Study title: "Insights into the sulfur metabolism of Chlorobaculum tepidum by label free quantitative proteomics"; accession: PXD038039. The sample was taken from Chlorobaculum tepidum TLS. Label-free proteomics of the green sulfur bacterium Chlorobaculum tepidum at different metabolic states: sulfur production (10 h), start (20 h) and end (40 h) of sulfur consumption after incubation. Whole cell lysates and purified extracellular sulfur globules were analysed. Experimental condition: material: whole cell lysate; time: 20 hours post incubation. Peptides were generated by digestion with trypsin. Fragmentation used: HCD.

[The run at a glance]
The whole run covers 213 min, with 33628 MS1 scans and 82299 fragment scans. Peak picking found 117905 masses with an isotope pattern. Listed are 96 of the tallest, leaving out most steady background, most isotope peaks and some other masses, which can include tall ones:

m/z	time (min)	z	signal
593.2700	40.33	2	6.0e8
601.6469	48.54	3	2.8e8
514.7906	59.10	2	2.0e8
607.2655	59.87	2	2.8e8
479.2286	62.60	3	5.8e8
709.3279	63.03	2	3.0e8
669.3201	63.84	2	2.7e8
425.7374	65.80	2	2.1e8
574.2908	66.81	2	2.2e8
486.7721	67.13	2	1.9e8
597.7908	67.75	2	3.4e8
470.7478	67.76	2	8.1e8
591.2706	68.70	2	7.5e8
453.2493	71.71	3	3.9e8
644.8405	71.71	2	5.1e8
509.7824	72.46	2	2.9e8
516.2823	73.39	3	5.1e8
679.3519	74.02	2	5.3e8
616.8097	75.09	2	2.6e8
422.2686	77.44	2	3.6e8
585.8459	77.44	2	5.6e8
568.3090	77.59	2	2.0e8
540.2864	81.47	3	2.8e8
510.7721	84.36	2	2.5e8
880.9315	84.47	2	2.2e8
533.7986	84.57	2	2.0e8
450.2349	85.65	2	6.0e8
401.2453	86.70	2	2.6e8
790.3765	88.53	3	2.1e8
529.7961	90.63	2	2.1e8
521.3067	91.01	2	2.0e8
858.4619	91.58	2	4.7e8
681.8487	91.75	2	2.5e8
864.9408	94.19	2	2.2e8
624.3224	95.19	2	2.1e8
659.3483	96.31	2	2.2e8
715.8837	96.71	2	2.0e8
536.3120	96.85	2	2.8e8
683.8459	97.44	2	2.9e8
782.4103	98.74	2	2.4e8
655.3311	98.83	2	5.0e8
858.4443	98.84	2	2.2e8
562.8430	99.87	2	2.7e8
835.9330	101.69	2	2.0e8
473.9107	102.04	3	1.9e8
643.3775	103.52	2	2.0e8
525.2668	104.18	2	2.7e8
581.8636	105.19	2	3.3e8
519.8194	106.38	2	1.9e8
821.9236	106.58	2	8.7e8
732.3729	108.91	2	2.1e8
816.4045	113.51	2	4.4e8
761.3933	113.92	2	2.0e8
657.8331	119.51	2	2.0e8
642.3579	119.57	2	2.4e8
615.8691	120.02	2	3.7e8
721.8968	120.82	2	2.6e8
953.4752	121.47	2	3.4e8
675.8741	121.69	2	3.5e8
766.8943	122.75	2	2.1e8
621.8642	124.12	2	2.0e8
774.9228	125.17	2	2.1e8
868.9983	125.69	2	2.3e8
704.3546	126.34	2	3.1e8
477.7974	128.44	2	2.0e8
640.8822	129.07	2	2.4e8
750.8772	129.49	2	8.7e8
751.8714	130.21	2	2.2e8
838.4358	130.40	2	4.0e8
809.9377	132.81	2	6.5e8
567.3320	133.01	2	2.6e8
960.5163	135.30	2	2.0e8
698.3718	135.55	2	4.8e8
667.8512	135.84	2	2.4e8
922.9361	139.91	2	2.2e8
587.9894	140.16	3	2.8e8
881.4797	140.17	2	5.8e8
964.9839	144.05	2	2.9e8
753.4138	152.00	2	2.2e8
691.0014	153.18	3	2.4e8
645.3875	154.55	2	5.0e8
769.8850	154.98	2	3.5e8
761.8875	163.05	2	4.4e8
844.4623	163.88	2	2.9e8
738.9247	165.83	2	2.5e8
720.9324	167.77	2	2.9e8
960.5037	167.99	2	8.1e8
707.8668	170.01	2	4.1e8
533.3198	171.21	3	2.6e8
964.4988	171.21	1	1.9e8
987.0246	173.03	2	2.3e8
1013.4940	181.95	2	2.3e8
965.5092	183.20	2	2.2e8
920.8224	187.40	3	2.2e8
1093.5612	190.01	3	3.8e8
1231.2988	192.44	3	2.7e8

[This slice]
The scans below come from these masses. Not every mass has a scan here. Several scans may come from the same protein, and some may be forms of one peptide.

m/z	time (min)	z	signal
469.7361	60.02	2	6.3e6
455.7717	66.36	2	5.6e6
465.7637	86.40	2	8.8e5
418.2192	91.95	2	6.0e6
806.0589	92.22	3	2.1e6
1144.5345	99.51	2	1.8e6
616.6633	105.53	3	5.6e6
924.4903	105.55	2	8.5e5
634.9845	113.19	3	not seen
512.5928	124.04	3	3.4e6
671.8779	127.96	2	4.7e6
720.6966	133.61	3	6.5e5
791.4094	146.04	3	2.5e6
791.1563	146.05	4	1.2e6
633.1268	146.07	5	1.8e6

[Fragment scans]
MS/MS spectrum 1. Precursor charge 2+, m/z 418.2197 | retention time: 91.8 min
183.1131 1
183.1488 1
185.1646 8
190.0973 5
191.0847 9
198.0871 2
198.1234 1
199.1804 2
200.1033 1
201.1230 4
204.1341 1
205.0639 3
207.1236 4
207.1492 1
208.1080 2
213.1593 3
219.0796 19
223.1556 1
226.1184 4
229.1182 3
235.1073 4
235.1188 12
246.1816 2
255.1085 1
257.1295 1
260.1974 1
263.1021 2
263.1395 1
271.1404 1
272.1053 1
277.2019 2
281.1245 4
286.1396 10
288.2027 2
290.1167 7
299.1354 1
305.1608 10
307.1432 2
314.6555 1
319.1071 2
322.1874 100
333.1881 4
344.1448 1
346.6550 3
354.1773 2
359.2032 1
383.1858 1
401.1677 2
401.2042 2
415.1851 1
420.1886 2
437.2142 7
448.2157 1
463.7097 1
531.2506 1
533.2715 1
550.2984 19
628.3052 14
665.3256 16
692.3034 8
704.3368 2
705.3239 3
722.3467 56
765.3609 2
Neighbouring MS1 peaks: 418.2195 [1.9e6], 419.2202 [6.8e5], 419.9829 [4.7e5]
Marked peaks:
- 201.1230: int. DL-CO
- 229.1182: int. DL
- 235.1073: int. DF-CO
- 263.1021: int. DF
- 286.1396: b3
- 305.1608: y2-NH3
- 322.1874: y2
- 344.1448: int. DLD
- 401.1677: int. GDLD
- 420.1886: y3-NH3
- 437.2142: y3
- 533.2715: y4-NH3
- 550.2984: y4
- 665.3256: y5
- 704.3368: y6-H2O
- 705.3239: y6-NH3
- 722.3467: y6
Likeliest peptide: LGDLDFR
Chance of being right: 99%
Source protein: Uncharacterized RNA methyltransferase CT0009 (CT0009, Q8KGF9)

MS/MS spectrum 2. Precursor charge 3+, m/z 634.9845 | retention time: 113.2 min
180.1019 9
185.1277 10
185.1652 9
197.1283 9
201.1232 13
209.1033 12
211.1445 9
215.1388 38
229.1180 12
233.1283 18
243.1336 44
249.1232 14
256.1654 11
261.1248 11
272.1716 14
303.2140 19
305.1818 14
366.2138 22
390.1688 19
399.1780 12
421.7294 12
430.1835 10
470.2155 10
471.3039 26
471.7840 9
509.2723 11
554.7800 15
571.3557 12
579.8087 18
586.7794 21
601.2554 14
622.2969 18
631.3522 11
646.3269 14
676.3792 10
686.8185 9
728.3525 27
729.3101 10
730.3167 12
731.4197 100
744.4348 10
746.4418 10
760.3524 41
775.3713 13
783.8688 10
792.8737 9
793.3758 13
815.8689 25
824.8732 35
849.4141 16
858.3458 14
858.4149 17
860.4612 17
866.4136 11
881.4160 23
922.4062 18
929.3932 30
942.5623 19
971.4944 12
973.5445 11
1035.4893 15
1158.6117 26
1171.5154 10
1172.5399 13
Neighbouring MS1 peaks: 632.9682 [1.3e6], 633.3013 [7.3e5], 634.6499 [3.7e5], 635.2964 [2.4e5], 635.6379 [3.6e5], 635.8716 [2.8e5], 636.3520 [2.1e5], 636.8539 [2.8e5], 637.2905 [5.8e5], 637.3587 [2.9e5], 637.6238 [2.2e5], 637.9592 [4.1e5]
Marked peaks:
- 272.1716: y2
- 366.2138: y6++
- 390.1688: int. EPY
- 399.1780: b3
- 421.7294: y7-H2O++
- 470.2155: b4
- 471.3039: y4
- 601.2554: b5
- 729.3101: b6
- 730.3167: b6 13C
- 731.4197: y6
- 860.4612: y7
- 929.3932: b8
- 973.5445: y8
- 1171.5154: b10
Likeliest peptide: NFHAMQEALEPYAKPR as its M+1 isotope
Chance of being right: 99%
Source protein: Uncharacterized RNA methyltransferase CT0009 (CT0009, Q8KGF9)

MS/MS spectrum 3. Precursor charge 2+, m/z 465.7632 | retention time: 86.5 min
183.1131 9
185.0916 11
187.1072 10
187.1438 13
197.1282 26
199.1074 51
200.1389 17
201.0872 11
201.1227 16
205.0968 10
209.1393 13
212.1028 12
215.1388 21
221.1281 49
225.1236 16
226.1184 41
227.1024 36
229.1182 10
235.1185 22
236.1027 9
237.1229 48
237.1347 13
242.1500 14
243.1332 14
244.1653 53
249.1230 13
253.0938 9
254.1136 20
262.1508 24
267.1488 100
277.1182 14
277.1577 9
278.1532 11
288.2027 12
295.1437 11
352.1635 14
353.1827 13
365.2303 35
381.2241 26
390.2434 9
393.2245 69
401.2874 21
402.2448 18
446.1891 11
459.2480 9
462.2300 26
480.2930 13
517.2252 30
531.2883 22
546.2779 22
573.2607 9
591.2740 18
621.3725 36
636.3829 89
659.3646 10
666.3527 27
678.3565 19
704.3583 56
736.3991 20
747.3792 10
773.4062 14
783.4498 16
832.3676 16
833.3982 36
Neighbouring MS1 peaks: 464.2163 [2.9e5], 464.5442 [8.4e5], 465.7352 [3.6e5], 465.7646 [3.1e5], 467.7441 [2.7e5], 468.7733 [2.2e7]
Marked peaks:
- 244.1653: y2
- 267.1488: a2
- 295.1437: b2
- 352.1635: b3
- 381.2241: y3
- 393.2245: int. GVVH
- 480.2930: y4
- 636.3829: y6
- 783.4498: y7
Likeliest peptide: FFGVVHPK
Chance of being right: 99%
Source protein: Amino acid permease (CT0923, Q8KDX1)

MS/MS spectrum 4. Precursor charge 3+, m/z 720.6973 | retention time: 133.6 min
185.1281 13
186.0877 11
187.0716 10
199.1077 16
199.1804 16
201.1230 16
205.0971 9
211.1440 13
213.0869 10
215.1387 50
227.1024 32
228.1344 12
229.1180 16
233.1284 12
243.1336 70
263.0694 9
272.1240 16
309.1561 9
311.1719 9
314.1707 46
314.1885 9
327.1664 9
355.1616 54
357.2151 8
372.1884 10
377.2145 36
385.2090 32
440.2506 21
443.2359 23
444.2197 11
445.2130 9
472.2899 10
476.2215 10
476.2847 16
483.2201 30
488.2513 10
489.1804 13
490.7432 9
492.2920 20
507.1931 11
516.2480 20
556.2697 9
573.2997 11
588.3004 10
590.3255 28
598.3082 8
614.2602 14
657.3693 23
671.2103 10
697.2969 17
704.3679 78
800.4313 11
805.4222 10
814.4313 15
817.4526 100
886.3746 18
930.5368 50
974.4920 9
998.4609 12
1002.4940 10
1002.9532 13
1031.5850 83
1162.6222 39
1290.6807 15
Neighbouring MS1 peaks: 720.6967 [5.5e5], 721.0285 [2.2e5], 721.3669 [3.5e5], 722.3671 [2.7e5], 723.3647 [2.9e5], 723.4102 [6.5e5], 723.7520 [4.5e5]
Marked peaks:
- 199.1077: int. PE-CO
- 201.1230: int. VT
- 215.1387: a2
- 227.1024: int. PE
- 228.1344: int. LN
- 243.1336: b2
- 272.1240: int. EAA
- 314.1707: b3
- 355.1616: int. PEQ
- 357.2151: a4
- 377.2145: y3
- 385.2090: b4
- 476.2847: y4
- 483.2201: int. PEQQ
- 488.2513: a5
- 516.2480: b5
- 573.2997: y5-NH3
- 590.3255: y5
- 614.2602: int. PEQQM
- 704.3679: y6
- 800.4313: y7-NH3
- 817.4526: y7
- 930.5368: y8
- 998.4609: b9
- 1031.5850: y9
- 1162.6222: y10
- 1290.6807: y11
Likeliest peptide: LEAAMPEQQMTLLNNVTTR
Chance of being right: 99%
Source protein: Uncharacterized RNA methyltransferase CT0009 (CT0009, Q8KGF9)

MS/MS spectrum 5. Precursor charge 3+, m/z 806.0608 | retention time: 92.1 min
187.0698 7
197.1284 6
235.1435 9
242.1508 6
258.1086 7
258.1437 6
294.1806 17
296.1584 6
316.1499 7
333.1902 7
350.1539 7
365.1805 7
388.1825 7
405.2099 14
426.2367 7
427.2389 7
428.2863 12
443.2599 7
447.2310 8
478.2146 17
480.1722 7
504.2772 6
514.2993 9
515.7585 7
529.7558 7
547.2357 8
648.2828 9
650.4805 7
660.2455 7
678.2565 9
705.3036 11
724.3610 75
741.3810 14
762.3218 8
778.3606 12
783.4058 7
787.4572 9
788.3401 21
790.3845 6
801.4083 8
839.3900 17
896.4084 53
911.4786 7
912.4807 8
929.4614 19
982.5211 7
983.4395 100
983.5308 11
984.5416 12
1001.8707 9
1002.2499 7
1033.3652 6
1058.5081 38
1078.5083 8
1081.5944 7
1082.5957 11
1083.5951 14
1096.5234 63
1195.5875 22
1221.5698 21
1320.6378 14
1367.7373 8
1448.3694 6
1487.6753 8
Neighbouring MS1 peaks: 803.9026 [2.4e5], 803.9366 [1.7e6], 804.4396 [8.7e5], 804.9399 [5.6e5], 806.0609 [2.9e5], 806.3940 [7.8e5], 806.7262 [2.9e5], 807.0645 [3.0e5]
Marked peaks:
- 187.0698: int. GE
- 258.1086: int. EQ
- 258.1437: int. ISG
- 388.1825: y3-NH3
- 405.2099: y3
- 426.2367: b4-NH3
- 443.2599: b4
- 504.2772: y4
- 514.2993: b5
- 529.7558: b10++
- 724.3610: y6
- 801.4083: b8
- 839.3900: y7
- 896.4084: y8
- 929.4614: b9
- 983.4395: y9
- 1058.5081: b10
- 1078.5083: y10-H2O
- 1096.5234: y10
- 1195.5875: y11
- 1221.5698: b11
- 1320.6378: b12
Likeliest peptide: KNTVATGEQEYVISGDGYVTER
Chance of being right: 99%
Source protein: Uncharacterized RNA methyltransferase CT0009 (CT0009, Q8KGF9)

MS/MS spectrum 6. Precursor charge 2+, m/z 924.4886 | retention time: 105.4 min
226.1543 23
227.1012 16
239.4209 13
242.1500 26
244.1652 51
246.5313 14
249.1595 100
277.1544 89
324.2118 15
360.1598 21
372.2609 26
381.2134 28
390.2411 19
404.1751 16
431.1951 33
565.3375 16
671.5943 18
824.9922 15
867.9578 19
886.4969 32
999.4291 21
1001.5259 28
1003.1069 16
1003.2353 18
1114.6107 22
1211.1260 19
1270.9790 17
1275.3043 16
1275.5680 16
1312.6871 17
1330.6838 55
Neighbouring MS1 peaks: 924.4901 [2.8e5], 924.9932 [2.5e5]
Marked peaks:
- 226.1543: y2-H2O
- 242.1500: int. LQ
- 244.1652: y2
- 249.1595: a2
- 277.1544: b2
- 372.2609: y3
- 390.2411: b3
- 886.4969: y8
- 1001.5259: y9
- 1114.6107: y10
- 1275.5680: b11-NH3
- 1330.6838: y12
Likeliest peptide: YLLQSEIDSDQLAKPK
Chance of being right: 99%
Source protein: Uncharacterized RNA methyltransferase CT0009 (CT0009, Q8KGF9)

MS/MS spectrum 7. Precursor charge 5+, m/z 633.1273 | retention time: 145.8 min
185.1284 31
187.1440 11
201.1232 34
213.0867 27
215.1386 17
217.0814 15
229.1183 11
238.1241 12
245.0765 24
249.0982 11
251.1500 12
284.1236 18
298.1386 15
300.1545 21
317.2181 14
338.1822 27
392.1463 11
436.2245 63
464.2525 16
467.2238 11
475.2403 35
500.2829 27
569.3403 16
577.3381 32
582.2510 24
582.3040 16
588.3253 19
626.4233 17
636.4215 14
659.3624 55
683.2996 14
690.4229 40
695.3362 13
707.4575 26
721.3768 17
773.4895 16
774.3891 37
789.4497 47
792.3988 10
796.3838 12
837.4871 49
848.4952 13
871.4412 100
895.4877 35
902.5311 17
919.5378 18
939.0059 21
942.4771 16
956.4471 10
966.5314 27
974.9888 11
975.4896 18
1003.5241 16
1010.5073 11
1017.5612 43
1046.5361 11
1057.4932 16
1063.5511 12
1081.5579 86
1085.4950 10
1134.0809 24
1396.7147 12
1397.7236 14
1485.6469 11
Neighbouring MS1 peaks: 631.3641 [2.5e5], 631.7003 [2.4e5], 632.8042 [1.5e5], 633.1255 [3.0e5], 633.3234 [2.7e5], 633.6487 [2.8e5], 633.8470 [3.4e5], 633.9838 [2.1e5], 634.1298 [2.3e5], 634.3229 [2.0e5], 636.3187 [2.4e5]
Marked peaks:
- 201.1232: b2
- 238.1241: y3++
- 284.1236: int. APD
- 298.1386: b3-H2O
- 338.1822: y2
- 436.2245: y7++
- 467.2238: int. SLEH
- 475.2403: y3
- 588.3253: y4
- 659.3624: y5
- 774.3891: y6
- 789.4497: y14++
- 871.4412: y7
- 895.4877: y16++
- 939.0059: y17++
- 942.4771: y8
- 1003.5241: y18++
- 1134.0809: y21++
Likeliest peptide: VTDSLEHIGGFESPDVRPVLAAPDALHYR
Chance of being right: 90%
Source protein: Uncharacterized RNA methyltransferase CT0009 (CT0009, Q8KGF9)
Looks chimeric with: ALDEFIIM(ox)GIK, 2+, precursor 633.34. Ions: b2 185.1284, b3 300.1545, y3 317.2181, y4 464.2525, y5 577.3381, y6 690.4229, y7 837.4871, y8 966.5314, y9 1081.5579

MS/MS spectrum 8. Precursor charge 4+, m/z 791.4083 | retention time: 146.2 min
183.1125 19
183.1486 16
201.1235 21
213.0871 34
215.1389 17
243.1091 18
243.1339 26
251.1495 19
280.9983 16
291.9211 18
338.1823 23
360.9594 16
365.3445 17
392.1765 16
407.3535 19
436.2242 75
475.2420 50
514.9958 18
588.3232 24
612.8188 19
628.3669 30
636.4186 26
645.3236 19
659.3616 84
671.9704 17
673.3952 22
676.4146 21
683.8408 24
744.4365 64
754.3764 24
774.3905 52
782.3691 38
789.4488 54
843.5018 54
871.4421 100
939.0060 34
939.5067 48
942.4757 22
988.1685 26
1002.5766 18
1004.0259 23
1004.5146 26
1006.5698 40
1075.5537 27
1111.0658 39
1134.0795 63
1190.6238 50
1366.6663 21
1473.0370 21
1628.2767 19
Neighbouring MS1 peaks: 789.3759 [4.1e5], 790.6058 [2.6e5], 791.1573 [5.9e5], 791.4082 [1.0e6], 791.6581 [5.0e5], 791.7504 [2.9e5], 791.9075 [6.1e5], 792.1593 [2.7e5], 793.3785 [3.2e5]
Marked peaks:
- 183.1125: b2-H2O
- 201.1235: b2
- 213.0871: int. PD
- 215.1389: int. LE-CO
- 243.1339: int. LE
- 251.1495: int. HI
- 338.1823: y2
- 436.2242: y7++
- 475.2420: y3
- 588.3232: y4
- 659.3616: y5
- 754.3764: a7
- 774.3905: y6
- 782.3691: b7
- 789.4488: y14++
- 871.4421: y7
- 939.0060: y17++
- 939.5067: y17++ 13C
- 942.4757: y8
- 1134.0795: y21++
- 1190.6238: y22++
Likeliest peptide: VTDSLEHIGGFESPDVRPVLAAPDALHYR as its M+1 isotope
Chance of being right: 90%
Source protein: Uncharacterized RNA methyltransferase CT0009 (CT0009, Q8KGF9)

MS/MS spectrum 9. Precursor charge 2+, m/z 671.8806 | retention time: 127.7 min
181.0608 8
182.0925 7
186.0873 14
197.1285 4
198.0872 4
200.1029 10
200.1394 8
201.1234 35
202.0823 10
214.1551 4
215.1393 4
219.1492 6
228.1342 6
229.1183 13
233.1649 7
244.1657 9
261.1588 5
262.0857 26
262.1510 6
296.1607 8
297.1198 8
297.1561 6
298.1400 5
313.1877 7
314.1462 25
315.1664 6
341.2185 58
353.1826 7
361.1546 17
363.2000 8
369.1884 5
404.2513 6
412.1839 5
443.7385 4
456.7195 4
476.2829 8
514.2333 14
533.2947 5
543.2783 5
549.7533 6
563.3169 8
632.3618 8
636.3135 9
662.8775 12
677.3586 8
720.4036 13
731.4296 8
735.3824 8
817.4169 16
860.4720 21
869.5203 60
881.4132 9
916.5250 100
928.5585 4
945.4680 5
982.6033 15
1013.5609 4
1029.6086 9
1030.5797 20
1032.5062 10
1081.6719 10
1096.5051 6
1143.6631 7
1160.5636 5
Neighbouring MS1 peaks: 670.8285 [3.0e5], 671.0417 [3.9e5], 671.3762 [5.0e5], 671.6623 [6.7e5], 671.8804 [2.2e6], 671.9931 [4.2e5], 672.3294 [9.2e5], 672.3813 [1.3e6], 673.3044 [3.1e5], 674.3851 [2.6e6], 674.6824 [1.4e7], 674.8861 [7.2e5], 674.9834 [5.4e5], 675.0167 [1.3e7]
Marked peaks:
- 182.0925: b2-H2O
- 200.1029: b2
- 296.1607: b3-NH3
- 313.1877: b3
- 353.1826: b4-NH3
- 404.2513: y4
- 533.2947: y5
- 632.3618: y6
- 662.8775: precursor-H2O++
- 731.4296: y7
- 860.4720: y8
- 1013.5609: y10-NH3
- 1030.5797: y10
- 1143.6631: y11
Likeliest peptide: QAIGIEVVESAVK
Chance of being right: 99%
Source protein: Uncharacterized RNA methyltransferase CT0009 (CT0009, Q8KGF9)

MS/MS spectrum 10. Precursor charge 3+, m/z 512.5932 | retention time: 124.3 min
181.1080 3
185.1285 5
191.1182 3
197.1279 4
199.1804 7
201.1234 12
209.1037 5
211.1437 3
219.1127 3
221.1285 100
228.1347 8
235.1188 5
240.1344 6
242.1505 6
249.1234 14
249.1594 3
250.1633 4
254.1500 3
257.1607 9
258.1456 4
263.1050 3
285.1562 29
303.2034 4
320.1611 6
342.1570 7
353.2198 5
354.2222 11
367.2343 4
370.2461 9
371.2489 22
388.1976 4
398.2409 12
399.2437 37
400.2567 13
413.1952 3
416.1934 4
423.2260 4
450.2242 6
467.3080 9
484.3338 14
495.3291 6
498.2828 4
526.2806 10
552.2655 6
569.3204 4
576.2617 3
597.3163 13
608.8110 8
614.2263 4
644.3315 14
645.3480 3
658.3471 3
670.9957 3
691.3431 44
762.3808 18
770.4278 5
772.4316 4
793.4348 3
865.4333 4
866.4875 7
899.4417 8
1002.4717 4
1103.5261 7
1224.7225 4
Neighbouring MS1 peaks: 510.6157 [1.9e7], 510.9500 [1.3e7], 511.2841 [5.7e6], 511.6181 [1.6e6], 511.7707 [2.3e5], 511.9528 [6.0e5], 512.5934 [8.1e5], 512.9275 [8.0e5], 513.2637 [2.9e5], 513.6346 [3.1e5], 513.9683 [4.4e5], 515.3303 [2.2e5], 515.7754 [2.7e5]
Marked peaks:
- 221.1285: a2
- 242.1505: int. ALG
- 249.1234: b2
- 258.1456: y2-H2O
- 320.1611: b3
- 342.1570: int. GFH
- 413.1952: int. GFHA
- 416.1934: int. PGNF
- 423.2260: y3
- 450.2242: y8++
- 552.2655: y10++
- 608.8110: y11++
- 644.3315: y12++
- 691.3431: y6
- 762.3808: y7
- 899.4417: y8
- 1103.5261: y10
Likeliest peptide: TFALGFHAPGNFEK
Chance of being right: 99%
Source protein: Uncharacterized RNA methyltransferase CT0009 (CT0009, Q8KGF9)

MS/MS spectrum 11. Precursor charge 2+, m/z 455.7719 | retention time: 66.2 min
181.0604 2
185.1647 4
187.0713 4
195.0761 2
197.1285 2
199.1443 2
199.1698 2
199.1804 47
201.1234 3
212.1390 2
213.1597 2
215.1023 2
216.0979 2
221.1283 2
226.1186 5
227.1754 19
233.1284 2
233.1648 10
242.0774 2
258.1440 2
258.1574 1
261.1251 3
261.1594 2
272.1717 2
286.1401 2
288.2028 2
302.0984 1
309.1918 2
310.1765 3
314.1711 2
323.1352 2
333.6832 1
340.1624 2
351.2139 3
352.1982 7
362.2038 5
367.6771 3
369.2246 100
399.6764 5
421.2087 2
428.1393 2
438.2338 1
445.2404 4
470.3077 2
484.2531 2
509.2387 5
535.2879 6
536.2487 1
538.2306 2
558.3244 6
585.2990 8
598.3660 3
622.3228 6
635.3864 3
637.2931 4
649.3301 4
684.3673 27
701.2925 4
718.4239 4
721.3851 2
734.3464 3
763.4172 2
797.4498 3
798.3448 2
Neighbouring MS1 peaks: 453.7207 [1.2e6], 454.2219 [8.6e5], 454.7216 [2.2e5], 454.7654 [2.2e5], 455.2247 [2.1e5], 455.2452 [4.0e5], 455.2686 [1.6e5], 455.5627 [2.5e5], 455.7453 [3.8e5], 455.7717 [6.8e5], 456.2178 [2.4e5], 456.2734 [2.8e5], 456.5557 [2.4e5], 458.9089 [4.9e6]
Marked peaks:
- 185.1647: int. IV-CO
- 199.1804: a2
- 201.1234: int. VT
- 213.1597: int. IV
- 227.1754: b2
- 272.1717: y2
- 333.6832: y6-H2O++
- 351.2139: y3-H2O
- 352.1982: y3-NH3
- 369.2246: y3
- 484.2531: y4
- 585.2990: y5
- 684.3673: y6
- 797.4498: y7
Likeliest peptide: IIVTDPPR
Chance of being right: 99%
Source protein: Uncharacterized RNA methyltransferase CT0009 (CT0009, Q8KGF9)

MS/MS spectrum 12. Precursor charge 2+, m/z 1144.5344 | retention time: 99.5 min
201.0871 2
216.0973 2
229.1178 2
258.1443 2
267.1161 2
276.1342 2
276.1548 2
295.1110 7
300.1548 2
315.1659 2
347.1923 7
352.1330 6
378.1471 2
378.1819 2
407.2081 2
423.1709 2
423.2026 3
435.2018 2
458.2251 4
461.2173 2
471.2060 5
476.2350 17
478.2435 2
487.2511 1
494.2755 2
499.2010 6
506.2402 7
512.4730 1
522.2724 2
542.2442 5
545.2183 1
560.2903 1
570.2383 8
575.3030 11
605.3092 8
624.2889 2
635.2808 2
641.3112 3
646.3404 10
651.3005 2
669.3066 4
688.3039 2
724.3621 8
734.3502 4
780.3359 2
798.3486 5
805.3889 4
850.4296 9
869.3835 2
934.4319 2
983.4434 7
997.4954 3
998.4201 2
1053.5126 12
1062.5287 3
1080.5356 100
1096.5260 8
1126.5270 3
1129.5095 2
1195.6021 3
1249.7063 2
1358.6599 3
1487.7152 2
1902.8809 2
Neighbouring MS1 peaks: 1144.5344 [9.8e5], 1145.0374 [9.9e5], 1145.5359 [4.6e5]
Compared with scan 5, the neutral mass is about 128.11 Da lighter. Shared peaks include scan 5's y6, y9, y10 and y11.
Marked peaks:
- 216.0973: b2
- 315.1659: b3
- 487.2511: b5
- 724.3621: y6
- 983.4434: y9
- 1096.5260: y10
- 1195.6021: y11
- 1358.6599: y12
- 1902.8809: y17
Likeliest peptide: NTVATGEQEYVISGDGYVTER
Chance of being right: 90%
Source protein: Uncharacterized RNA methyltransferase CT0009 (CT0009, Q8KGF9)

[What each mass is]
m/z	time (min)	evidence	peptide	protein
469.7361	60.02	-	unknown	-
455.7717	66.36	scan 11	IIVTDPPR	CT0009
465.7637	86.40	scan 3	FFGVVHPK	Amino acid permease (Q8KDX1)
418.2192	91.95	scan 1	LGDLDFR	CT0009
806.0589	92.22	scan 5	KNTVATGEQEYVISGDGYVTER	CT0009
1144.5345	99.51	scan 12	NTVATGEQEYVISGDGYVTER	CT0009
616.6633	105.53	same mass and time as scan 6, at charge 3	YLLQSEIDSDQLAKPK	CT0009
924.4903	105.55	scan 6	YLLQSEIDSDQLAKPK	CT0009
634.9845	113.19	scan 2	NFHAMQEALEPYAKPR as its M+1 isotope	CT0009
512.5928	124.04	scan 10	TFALGFHAPGNFEK	CT0009
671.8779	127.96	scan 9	QAIGIEVVESAVK	CT0009
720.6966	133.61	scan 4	LEAAMPEQQMTLLNNVTTR	CT0009
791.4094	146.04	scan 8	VTDSLEHIGGFESPDVRPVLAAPDALHYR as its M+1 isotope	CT0009
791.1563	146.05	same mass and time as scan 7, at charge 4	VTDSLEHIGGFESPDVRPVLAAPDALHYR	CT0009
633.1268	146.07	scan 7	VTDSLEHIGGFESPDVRPVLAAPDALHYR	CT0009

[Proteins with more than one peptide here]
- Scans 1, 2, 4, 5, 6, 7, 8, 9, 10, 11 and 12: 10 peptides of Uncharacterized RNA methyltransferase CT0009 (CT0009, Q8KGF9). These scans cover residues 111-139, 151-180, 257-304, 357-369 and 392-415 of its 483 residues.